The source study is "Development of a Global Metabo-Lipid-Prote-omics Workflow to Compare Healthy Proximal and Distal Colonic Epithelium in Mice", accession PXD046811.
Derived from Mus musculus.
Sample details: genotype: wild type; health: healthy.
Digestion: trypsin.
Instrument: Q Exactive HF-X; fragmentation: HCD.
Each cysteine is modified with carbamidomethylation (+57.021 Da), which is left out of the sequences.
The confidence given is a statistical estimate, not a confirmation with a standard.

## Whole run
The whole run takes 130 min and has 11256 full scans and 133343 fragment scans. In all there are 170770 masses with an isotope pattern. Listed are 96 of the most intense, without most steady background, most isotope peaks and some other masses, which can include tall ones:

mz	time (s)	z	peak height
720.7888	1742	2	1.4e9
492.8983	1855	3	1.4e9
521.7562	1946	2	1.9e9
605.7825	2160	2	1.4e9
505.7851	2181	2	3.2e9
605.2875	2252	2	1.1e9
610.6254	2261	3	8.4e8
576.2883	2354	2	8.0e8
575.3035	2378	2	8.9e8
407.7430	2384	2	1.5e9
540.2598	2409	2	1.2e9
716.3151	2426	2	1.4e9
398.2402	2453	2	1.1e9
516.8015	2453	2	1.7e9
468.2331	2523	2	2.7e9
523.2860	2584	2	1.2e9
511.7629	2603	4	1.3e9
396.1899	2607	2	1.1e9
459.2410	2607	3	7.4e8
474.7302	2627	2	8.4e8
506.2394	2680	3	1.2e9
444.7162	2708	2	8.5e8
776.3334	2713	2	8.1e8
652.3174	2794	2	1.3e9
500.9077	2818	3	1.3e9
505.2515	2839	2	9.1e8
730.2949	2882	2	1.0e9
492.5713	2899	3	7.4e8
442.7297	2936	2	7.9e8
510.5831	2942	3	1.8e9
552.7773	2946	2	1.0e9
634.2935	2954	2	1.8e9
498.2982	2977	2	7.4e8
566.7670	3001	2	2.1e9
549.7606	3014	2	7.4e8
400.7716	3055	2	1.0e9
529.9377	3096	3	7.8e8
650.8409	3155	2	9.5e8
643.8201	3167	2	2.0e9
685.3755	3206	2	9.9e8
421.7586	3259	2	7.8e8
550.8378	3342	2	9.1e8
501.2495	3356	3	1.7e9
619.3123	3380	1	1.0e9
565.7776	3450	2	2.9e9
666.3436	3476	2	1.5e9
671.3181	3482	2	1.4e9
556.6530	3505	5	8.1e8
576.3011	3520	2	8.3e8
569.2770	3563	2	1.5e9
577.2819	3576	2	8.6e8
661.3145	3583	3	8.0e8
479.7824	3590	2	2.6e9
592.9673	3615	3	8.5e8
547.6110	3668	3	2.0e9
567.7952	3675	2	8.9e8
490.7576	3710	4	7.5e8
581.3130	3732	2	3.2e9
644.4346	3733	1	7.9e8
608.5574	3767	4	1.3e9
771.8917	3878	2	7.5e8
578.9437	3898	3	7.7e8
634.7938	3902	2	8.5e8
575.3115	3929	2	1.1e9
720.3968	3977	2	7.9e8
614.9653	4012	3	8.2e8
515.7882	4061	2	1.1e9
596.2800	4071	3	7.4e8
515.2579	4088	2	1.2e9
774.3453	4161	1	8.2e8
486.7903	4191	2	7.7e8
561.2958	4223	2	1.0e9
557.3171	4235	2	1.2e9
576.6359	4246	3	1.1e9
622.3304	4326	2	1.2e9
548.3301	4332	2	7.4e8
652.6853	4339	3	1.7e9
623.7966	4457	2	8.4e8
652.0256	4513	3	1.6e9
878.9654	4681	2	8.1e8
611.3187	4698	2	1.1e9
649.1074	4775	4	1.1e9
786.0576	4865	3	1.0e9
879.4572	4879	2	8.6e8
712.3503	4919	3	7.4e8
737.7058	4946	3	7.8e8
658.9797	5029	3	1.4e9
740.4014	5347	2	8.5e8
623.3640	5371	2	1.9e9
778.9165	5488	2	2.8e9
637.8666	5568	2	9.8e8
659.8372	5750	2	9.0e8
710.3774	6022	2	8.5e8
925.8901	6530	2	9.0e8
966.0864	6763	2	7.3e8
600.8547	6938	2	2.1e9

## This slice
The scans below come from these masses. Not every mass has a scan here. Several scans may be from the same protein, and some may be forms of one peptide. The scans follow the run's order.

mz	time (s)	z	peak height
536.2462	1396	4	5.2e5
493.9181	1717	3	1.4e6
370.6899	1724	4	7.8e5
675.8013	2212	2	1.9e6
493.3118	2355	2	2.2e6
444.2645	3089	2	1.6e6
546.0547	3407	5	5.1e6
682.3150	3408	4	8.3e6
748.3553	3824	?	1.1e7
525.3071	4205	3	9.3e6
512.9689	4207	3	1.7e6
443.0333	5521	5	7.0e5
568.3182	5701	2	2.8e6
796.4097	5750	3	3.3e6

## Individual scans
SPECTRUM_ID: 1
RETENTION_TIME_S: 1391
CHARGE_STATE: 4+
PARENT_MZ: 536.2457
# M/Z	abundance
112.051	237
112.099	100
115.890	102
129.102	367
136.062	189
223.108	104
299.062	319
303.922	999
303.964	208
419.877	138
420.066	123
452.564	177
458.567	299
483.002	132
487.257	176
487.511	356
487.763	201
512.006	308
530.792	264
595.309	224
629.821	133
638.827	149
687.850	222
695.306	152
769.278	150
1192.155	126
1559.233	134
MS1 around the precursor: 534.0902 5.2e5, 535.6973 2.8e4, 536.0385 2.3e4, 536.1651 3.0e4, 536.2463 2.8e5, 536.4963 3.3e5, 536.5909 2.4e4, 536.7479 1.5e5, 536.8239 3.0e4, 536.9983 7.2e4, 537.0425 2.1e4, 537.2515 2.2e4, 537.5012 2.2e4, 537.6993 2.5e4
Marked peaks: y(1)-H2O (129.102) | y(13)+++ (458.567) | y(10)++ (530.792) | y(11)++ (595.309) | y(12)-H2O++ (629.821) | y(12)++ (638.827) | b(7) (769.278)
Rank 1: EAHSDDNPSEGDGAVKKEEK [tentative, 60%]
Source protein: Rho guanine nucleotide exchange factor 12 (Arhgef12, Q8R4H2), if the peptide is right

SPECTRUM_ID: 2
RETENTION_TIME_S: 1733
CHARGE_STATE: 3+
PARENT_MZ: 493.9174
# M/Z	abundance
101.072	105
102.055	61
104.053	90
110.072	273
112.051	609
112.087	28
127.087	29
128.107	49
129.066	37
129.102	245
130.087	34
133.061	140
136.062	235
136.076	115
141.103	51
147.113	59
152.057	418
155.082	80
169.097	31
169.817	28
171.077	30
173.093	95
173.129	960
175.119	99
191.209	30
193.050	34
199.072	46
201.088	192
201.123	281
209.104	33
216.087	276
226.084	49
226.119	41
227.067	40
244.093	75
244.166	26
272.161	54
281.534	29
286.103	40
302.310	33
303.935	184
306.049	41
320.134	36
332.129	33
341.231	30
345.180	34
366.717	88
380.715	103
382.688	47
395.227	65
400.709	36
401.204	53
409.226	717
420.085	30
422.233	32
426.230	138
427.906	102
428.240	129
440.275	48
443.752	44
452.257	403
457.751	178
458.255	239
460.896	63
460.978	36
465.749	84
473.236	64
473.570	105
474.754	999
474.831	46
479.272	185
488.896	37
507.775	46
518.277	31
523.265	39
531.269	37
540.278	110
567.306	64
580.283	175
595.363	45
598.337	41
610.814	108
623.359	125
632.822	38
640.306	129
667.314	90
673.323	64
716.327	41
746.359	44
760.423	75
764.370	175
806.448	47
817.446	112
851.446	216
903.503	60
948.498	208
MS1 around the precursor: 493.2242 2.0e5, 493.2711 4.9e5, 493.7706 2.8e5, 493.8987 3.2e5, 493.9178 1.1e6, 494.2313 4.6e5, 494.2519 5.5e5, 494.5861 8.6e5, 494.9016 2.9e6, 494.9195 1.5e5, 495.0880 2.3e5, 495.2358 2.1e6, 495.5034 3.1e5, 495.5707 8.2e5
Marked peaks: Imm-Q (101.072) | Imm-E (102.055) | Imm-M (104.053) | Imm-H (110.072) | Imm-R-NH3 (112.087) | a(2) (173.129) | y(1) (175.119) | b(2) (201.123) | a(3) (244.166) | b(3) (272.161) | int(AEM) (332.129) | b(4) (401.204) | y(7)++ (426.230) | y(3) (440.275) | y(8)-H2O++ (465.749) | y(8)++ (474.754) | y(9)-H2O++ (531.269) | y(9)++ (540.278) | y(11)++ (640.306) | y(7) (851.446) | y(8) (948.498)
Rank 1: TVAEMPPAQDHKR [confident, 99%]
Source protein: Trifunctional purine biosynthetic protein adenosine-3 (Gart, Q64737)

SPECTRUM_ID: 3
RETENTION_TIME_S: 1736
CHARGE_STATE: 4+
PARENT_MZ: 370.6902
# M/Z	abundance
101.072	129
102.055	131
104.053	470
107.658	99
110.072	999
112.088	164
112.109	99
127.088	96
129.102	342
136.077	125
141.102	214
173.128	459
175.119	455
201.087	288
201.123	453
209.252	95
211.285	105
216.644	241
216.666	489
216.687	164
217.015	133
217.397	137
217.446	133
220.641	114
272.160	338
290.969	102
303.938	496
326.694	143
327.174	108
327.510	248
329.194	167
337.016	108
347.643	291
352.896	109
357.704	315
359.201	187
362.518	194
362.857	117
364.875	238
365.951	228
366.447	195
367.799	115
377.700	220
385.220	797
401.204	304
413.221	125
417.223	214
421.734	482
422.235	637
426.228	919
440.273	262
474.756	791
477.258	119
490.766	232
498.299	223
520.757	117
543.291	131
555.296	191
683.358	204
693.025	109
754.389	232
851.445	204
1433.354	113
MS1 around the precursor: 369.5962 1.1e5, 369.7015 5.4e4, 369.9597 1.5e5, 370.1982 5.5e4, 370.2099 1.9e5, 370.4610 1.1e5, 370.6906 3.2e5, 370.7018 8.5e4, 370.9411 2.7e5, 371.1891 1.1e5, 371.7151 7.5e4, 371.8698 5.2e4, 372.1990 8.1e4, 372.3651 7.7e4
Same neutral mass as scan 2, at another charge and at about the same time. Recurring here: that scan's b(2), b(3), b(4), y(1), y(3), y(7), y(7)++ and y(8)++.
Marked peaks: Imm-Q (101.072) | Imm-E (102.055) | Imm-M (104.053) | Imm-H (110.072) | Imm-R-NH3 (112.088) | a(2) (173.128) | y(1) (175.119) | int(AE) (201.087) | b(2) (201.123) | y(3)++ (220.641) | b(3) (272.160) | y(6)++ (377.700) | b(4) (401.204) | y(7)-H2O++ (417.223) | y(7)++ (426.228) | y(3) (440.273) | y(8)++ (474.756) | y(4) (555.296) | y(5) (683.358) | y(6) (754.389) | y(7) (851.445)
Rank 1: TVAEMPPAQDHKR [confident, 99%]
Source protein: Trifunctional purine biosynthetic protein adenosine-3 (Gart, Q64737)

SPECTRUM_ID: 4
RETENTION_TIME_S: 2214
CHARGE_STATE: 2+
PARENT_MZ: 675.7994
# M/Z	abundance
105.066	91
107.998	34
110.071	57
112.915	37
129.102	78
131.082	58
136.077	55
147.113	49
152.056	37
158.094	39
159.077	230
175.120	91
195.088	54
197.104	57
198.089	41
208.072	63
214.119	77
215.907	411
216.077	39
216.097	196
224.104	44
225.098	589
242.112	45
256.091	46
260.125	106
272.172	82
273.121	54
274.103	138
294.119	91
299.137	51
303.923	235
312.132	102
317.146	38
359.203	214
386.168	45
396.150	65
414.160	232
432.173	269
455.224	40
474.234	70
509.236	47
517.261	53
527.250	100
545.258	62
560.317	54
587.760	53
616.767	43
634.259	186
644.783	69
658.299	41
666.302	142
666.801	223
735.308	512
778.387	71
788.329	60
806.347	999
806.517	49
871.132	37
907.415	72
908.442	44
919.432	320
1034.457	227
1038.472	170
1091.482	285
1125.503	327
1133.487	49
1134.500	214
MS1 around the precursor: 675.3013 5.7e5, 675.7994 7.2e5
Marked peaks: a(2) (131.082) | y(1)-NH3 (158.094) | b(2) (159.077) | y(1) (175.120) | int(GTG-H2O) (198.089) | int(GTG) (216.097) | b(3)-H2O (242.112) | int(TGD-H2O) (256.091) | b(3) (260.125) | y(2) (272.172) | int(TGD) (274.103) | b(4)-H2O (299.137) | b(4) (317.146) | y(3) (359.203) | b(5)-H2O (414.160) | b(5) (432.173) | y(4) (474.234) | a(6) (517.261) | b(6)-H2O (527.250) | b(6) (545.258) | y(11)-H2O++ (587.760) | y(12)-NH3++ (616.767) | y(5) (634.259) | precursor-H2O++ (666.801) | y(6) (735.308) | y(7) (806.347) | y(8) (919.432) | y(9) (1034.457) | y(10) (1091.482)
Rank 1: TGTGDIATCDSPR [confident, 99%]
Source protein: Rho guanine nucleotide exchange factor 12 (Arhgef12, Q8R4H2)

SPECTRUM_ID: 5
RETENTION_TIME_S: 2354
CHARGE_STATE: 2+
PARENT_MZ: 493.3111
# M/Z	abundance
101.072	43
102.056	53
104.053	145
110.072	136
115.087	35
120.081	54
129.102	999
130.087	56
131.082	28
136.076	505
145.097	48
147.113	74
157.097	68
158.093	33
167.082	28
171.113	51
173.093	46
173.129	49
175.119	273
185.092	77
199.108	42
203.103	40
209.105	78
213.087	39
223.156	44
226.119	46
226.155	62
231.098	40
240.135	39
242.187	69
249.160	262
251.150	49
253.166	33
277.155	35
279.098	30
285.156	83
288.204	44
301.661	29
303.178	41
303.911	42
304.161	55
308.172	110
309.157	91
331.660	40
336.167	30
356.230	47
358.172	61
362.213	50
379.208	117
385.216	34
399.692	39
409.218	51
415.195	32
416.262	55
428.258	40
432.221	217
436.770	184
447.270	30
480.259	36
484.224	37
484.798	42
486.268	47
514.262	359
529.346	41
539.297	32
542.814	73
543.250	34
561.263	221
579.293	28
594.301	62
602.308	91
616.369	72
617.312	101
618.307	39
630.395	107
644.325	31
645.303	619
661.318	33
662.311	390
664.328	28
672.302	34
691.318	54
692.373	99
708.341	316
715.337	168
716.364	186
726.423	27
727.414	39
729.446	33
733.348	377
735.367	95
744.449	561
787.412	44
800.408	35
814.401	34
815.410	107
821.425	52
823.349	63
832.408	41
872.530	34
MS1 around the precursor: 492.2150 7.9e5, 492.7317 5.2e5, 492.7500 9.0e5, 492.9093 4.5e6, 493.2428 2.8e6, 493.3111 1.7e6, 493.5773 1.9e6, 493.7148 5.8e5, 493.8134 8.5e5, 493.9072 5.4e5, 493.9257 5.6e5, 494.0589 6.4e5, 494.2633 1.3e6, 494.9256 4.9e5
Marked peaks: Imm-Q (101.072) | y(1)-NH3 (158.093) | y(1) (175.119) | b(2) (242.187) | y(2) (303.178) | b(3) (356.230) | y(3) (416.262) | y(7)-NH3++ (428.258) | y(7)++ (436.770) | precursor-NH3++ (484.798) | y(4) (529.346) | y(5) (630.395) | y(6)-H2O (726.423) | y(6)-NH3 (727.414) | y(7) (872.530)
Rank 1: IKNTILQR [confident, 99%]
Source protein: Trifunctional purine biosynthetic protein adenosine-3 (Gart, Q64737)

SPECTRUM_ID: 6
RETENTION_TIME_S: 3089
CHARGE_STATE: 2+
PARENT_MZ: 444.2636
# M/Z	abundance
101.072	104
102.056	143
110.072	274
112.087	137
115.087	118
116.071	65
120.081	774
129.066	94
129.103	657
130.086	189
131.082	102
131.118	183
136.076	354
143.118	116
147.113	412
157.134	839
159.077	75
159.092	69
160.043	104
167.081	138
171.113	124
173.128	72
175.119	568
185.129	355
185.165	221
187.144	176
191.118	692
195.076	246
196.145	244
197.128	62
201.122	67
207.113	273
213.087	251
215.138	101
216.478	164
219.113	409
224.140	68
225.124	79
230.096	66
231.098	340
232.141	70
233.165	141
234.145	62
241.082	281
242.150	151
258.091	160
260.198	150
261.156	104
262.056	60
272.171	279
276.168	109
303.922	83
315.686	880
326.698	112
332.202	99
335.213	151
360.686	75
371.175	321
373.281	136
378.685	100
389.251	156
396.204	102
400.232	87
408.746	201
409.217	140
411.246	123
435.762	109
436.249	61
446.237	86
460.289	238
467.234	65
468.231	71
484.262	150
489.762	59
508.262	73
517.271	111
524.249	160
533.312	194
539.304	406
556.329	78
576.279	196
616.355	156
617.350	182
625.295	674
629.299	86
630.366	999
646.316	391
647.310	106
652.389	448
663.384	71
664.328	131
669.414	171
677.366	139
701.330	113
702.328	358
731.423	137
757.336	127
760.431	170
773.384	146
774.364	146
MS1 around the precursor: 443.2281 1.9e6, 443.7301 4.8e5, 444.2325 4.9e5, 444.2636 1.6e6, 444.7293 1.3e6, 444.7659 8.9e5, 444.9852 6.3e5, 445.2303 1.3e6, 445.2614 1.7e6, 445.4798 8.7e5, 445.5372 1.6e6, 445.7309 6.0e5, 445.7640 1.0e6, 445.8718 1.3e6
Marked peaks: Imm-Q (101.072) | Imm-R-NH3 (112.087) | Imm-F (120.081) | y(1) (175.119) | a(2) (191.118) | b(2) (219.113) | y(2) (272.171) | y(5)-NH3++ (326.698) | b(3) (332.202) | y(5)++ (335.213) | y(6)-NH3++ (400.232) | y(6)++ (408.746) | y(3)-NH3 (411.246) | y(4)-NH3 (539.304) | y(4) (556.329) | b(5) (616.355) | y(5)-NH3 (652.389) | y(5) (669.414)
Rank 1: AFLQRPR [fairly confident, 95%]
Source protein: Trifunctional purine biosynthetic protein adenosine-3 (Gart, Q64737)

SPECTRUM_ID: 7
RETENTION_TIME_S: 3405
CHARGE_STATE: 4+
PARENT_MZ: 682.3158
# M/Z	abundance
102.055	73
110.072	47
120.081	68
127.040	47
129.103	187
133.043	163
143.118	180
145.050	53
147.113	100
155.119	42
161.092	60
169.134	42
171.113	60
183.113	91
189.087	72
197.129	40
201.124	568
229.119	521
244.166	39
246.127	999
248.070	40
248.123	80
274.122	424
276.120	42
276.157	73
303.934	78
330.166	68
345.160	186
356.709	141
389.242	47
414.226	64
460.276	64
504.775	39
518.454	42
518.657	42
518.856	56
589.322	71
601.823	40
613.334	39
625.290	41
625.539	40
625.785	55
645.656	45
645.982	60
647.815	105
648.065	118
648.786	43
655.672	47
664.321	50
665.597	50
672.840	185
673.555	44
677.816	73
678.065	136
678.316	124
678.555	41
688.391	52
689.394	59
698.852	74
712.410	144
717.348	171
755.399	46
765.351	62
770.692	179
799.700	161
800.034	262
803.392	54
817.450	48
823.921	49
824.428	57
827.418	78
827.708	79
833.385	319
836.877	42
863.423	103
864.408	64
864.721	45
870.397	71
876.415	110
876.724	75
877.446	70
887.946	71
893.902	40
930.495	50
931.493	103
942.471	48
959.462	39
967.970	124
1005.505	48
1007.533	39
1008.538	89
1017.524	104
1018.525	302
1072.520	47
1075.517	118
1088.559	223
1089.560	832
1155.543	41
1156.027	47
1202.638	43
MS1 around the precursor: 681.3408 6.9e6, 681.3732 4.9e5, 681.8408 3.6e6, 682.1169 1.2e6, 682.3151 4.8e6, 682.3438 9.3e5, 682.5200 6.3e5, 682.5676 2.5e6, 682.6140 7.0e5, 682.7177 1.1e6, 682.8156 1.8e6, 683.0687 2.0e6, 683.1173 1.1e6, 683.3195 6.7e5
Marked peaks: Imm-E (102.055) | Imm-H (110.072) | Imm-F (120.081) | y(1)-H2O (129.103) | Imm-C(cam) (133.043) | y(1) (147.113) | a(2) (201.124) | b(2) (229.119) | b(3) (330.166) | y(7)++ (356.709) | y(8)++ (414.226) | y(11)++ (601.823) | y(23)++++ (625.290) | y(23)++++ iso1 (625.539) | y(23)++++ iso2 (625.785) | y(18)+++ (645.656) | precursor-H2O++++ (677.816) | precursor-NH3++++ (678.065) | precursor-NH3++++ iso1 (678.316) | y(13)++ (698.852) | y(7) (712.410) | y(20)+++ (717.348) | y(14)++ (755.399) | y(21)+++ (770.692) | y(22)+++ (799.700) | y(22)+++ iso1 (800.034) | y(15)++ (823.921) | y(15)++ iso1 (824.428) | y(23)+++ (833.385) | y(17)++ (887.946) | y(9) (942.471) | y(18)-NH3++ (959.462) | y(18)++ (967.970) | y(10)-NH3 (1072.520) | y(20)++ (1075.517) | y(21)++ (1155.543) | y(11) (1202.638)
Rank 1: VETSCSQCGAHLGHIFDDGPRPTGK [confident, 99%]
Source protein: Methionine-R-sulfoxide reductase B3, mitochondrial (Msrb3, Q8BU85)
Probably co-isolated: CIASNQVEALEK, 2+, precursor 681.34. Ions: b(2) (274.122) | y(2) (276.157) | b(3) (345.160) | y(3) (389.242) | y(4) (460.276) | y(5) (589.322) | y(6) (688.391) | y(8) (930.495) | y(9) (1017.524) | y(10) (1088.559)

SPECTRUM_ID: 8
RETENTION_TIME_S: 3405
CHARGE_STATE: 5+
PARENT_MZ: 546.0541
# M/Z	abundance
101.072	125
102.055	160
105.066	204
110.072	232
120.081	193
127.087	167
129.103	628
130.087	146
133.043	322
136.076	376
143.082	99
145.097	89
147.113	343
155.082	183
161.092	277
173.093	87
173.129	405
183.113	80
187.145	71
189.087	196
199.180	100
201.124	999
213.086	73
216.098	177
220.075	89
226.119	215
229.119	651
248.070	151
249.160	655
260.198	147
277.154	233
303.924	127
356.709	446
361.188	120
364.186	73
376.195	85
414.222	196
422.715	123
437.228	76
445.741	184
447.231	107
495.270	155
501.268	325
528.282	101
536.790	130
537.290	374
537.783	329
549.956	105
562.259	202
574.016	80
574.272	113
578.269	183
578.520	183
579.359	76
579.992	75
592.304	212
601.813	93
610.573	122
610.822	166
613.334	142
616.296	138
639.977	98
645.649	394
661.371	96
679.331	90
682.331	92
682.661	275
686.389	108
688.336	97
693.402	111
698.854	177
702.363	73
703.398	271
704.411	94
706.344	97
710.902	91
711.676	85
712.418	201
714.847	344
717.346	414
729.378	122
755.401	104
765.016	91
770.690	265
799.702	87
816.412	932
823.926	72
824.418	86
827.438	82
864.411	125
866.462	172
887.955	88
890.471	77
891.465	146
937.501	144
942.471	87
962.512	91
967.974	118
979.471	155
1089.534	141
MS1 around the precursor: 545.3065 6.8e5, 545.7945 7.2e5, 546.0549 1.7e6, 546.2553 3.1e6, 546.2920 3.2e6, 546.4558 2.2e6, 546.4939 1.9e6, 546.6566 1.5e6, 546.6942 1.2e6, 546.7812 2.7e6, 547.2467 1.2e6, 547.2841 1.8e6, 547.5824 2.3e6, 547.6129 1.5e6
Same neutral mass as scan 7, at another charge and at about the same time. Shared peaks include that scan's y(14)++, y(15)++, y(17)++, y(18)++, y(18)+++, y(20)+++, y(21)+++ and y(22)+++.
Marked peaks: Imm-Q (101.072) | Imm-E (102.055) | Imm-H (110.072) | Imm-F (120.081) | y(1)-H2O (129.103) | y(1)-NH3 (130.087) | Imm-C(cam) (133.043) | y(1) (147.113) | a(2) (201.124) | b(2) (229.119) | y(7)++ (356.709) | y(8)++ (414.222) | y(12)+++ (447.231) | y(17)+++ (592.304) | y(11)++ (601.813) | y(18)+++ (645.649) | y(19)+++ (688.336) | y(13)++ (698.854) | y(7) (712.418) | y(20)+++ (717.346) | y(14)++ (755.401) | y(21)+++ (770.690) | y(22)+++ (799.702) | y(15)++ (823.926) | y(8) (827.438) | y(17)++ (887.955) | y(9) (942.471) | y(18)++ (967.974) | y(10) (1089.534)
Rank 1: VETSCSQCGAHLGHIFDDGPRPTGK [confident, 99%]
Source protein: Methionine-R-sulfoxide reductase B3, mitochondrial (Msrb3, Q8BU85)

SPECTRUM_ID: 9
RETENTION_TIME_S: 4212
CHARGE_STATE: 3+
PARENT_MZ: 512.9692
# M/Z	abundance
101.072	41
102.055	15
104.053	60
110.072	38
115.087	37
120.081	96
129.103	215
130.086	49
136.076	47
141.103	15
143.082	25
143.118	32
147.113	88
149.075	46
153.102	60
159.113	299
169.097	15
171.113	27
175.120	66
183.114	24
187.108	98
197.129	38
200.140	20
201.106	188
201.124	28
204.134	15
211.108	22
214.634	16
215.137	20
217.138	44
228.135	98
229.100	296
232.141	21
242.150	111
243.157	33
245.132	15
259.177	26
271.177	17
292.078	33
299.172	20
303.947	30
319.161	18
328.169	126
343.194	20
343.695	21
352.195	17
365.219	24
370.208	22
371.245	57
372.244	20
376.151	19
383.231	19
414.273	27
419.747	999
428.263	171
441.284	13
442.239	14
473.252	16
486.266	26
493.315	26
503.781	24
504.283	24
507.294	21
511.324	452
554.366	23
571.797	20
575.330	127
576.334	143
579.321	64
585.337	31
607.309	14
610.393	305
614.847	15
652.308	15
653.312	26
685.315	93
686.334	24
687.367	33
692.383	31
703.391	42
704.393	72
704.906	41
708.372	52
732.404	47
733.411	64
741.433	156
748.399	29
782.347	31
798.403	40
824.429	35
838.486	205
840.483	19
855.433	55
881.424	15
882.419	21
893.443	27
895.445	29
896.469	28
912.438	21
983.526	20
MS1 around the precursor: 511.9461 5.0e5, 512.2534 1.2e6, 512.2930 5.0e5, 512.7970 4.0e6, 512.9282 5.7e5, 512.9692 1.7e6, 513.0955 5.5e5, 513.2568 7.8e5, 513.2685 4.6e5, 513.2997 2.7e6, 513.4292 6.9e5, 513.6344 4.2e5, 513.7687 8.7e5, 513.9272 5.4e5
Marked peaks: Imm-E (102.055) | Imm-F (120.081) | Imm-Y (136.076) | b(3)-H2O++ (141.103) | b(2)-NH3 (169.097) | y(1) (175.120) | b(5) (441.284) | precursor-NH3+++ (507.294) | b(6) (554.366) | y(10)-H2O++ (575.330) | y(5) (579.321) | y(13)++ (704.906) | y(6) (708.372) | y(7) (855.433) | y(8) (983.526)
Rank 1: KGLAALKFEGAIYR [fairly confident, 90%]
Source protein: Trifunctional purine biosynthetic protein adenosine-3 (Gart, Q64737)

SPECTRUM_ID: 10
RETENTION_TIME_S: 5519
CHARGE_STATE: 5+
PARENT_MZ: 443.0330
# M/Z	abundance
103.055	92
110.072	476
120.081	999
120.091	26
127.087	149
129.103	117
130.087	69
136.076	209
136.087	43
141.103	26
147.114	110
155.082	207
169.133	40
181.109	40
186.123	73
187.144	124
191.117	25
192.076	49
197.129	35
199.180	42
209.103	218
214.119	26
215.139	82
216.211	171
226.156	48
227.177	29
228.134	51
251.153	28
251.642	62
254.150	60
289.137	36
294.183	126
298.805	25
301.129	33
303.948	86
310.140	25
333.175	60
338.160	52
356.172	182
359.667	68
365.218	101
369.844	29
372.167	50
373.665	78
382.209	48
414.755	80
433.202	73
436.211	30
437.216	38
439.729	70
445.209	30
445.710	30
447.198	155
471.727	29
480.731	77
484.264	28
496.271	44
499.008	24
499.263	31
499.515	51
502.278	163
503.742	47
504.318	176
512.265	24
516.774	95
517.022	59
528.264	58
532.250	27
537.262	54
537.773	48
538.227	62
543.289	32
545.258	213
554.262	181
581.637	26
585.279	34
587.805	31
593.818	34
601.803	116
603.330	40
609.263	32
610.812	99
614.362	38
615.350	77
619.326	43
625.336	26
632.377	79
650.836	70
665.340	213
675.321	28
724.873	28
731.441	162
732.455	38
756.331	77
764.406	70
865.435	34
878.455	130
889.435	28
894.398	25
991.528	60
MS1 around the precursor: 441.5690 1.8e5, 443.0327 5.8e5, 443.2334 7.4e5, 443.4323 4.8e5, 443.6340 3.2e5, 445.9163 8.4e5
Marked peaks: Imm-H (110.072) | Imm-F (120.081) | y(1)-H2O (129.103) | y(1)-NH3 (130.087) | Imm-Y (136.076) | y(1) (147.114) | int(AH-CO) (181.109) | int(NV-CO) (186.123) | int(LT-CO) (187.144) | a(2) (191.117) | int(LT-H2O) (197.129) | int(LL-CO) (199.180) | int(AH) (209.103) | int(NV) (214.119) | int(LT) (215.139) | int(LL) (227.177) | int(LN) (228.134) | y(4)++ (251.642) | y(2) (294.183) | int(YH) (301.129) | y(5)++ (333.175) | b(3)-H2O (338.160) | b(3) (356.172) | y(3) (365.218) | b(10)+++ (369.844) | int(YHA) (372.167) | int(AHID) (437.216) | y(7)++ (439.729) | b(8)++ (447.198) | y(4)-H2O (484.264) | y(8)++ (496.271) | y(4) (502.278) | b(9)++ (503.742) | y(14)+++ (543.289) | b(10)-H2O++ (545.258) | b(10)++ (554.262) | y(15)+++ (581.637) | b(11)-H2O++ (601.803) | y(10)++ (603.330) | b(11)++ (610.812) | y(16)+++ (619.326) | y(5) (665.340) | b(7) (756.331) | y(6) (764.406) | y(7) (878.455) | y(8) (991.528)
Rank 1: FAHIDGDHLTLLNVYHAFK [confident, 99%]
Source protein: ATP-dependent RNA helicase DHX15 (Dhx15, O35286)

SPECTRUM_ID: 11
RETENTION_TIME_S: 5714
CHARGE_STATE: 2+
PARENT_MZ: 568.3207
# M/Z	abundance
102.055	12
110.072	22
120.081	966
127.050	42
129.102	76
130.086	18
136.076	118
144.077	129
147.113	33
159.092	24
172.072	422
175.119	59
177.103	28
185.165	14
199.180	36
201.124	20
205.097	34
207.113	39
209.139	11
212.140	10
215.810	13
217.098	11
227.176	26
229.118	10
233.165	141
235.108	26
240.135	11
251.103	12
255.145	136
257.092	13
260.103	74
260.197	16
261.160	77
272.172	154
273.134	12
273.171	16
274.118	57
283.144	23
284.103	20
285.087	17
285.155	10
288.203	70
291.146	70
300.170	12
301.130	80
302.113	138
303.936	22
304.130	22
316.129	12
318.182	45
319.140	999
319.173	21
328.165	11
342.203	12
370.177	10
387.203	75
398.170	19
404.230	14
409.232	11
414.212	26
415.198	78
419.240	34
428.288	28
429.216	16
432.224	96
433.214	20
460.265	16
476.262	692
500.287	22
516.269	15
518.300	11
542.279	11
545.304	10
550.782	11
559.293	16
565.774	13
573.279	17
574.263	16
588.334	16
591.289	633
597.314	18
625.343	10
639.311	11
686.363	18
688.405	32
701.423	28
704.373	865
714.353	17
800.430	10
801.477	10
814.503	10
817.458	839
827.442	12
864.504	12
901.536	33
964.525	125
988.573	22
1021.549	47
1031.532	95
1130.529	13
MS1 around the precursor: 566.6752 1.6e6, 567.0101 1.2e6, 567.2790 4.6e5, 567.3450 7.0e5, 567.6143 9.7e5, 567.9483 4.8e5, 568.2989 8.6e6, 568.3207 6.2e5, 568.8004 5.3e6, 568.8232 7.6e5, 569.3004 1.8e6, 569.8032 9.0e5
Marked peaks: Imm-E (102.055) | Imm-F (120.081) | y(1)-H2O (129.102) | y(1)-NH3 (130.086) | y(1) (147.113) | a(2) (207.113) | b(2)-H2O (217.098) | b(2) (235.108) | b(3)-H2O (304.130) | y(5) (588.334) | y(6) (701.423) | y(7) (814.503) | y(8) (901.536) | y(9) (988.573)
Rank 1: FSSLLQALEK [leaning, 80%]
Source protein: E3 ubiquitin-protein ligase TRIM65 (Trim65, Q8BFW4), if the peptide is right

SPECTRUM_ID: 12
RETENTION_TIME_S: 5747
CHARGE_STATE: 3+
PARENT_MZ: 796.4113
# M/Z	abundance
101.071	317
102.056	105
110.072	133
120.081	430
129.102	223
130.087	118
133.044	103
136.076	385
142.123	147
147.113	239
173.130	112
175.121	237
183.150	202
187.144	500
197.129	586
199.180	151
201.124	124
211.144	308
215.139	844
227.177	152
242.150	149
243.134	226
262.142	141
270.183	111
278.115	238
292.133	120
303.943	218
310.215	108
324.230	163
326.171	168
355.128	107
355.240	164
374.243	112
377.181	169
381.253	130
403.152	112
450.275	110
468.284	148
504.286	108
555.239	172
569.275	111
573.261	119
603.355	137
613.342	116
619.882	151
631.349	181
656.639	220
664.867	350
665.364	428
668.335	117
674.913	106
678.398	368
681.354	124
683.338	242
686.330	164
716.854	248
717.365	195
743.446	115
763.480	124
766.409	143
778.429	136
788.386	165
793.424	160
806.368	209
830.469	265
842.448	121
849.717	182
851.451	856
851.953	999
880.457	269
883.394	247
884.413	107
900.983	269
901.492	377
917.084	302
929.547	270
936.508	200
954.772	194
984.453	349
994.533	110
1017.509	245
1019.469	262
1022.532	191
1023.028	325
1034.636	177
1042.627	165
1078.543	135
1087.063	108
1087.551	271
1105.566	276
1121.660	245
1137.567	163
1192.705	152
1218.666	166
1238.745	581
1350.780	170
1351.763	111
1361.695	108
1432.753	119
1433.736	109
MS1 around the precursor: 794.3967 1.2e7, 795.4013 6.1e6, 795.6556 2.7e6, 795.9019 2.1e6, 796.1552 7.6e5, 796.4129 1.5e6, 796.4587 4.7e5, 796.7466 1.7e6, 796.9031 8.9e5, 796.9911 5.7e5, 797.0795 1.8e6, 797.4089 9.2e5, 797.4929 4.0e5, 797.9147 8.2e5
Marked peaks: Imm-E (102.056) | Imm-H (110.072) | Imm-F (120.081) | y(1) (175.121) | a(2) (187.144) | b(2)-H2O (197.129) | b(2) (215.139) | int(VIG) (270.183) | int(GFS) (292.133) | b(3)-H2O (326.171) | y(5)-H2O (603.355) | b(7)-H2O (668.335) | y(6) (678.398) | y(13)++ (681.354) | b(7) (686.330) | y(14)++ (716.854) | y(15)++ (766.409) | y(7) (793.424) | y(17)-H2O++ (842.448) | y(17)++ (851.451) | y(17)++ iso1 (851.953) | y(8) (880.457) | y(18)++ (900.983) | y(18)++ iso1 (901.492) | y(19)++ (936.508) | y(9) (1017.509) | y(21)++ (1022.532) | y(21)++ iso1 (1023.028) | y(22)-NH3++ (1078.543) | y(22)++ (1087.063) | y(23)++ (1137.567) | y(13) (1361.695) | y(14) (1432.753)
Rank 1: ITEGDAVIGVASSGLHSN(deam)GFSLVR [confident, 99%]
Source protein: Trifunctional purine biosynthetic protein adenosine-3 (Gart, Q64737)

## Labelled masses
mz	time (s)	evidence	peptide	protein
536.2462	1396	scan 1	EAHSDDNPSEGDGAVKKEEK (uncertain)	Arhgef12, if the peptide is right
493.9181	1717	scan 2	TVAEMPPAQDHKR	Gart
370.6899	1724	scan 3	TVAEMPPAQDHKR	Gart
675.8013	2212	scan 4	TGTGDIATCDSPR	Arhgef12
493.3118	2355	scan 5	IKNTILQR	Gart
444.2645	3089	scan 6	AFLQRPR	Gart
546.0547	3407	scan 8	VETSCSQCGAHLGHIFDDGPRPTGK	Msrb3
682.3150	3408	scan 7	VETSCSQCGAHLGHIFDDGPRPTGK	Msrb3
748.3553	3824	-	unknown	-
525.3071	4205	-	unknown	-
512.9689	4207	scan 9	KGLAALKFEGAIYR	Gart
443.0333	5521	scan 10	FAHIDGDHLTLLNVYHAFK	Dhx15
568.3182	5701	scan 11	FSSLLQALEK (uncertain)	Trim65, if the peptide is right
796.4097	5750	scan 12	ITEGDAVIGVASSGLHSN(deam)GFSLVR	Gart

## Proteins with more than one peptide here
- Scans 2, 3, 5, 6, 9 and 12: 5 peptides of Trifunctional purine biosynthetic protein adenosine-3 (Gart, Q64737). These scans cover residues 208-220, 250-257, 405-418, 427-433 and 605-628 of its 1010 residues.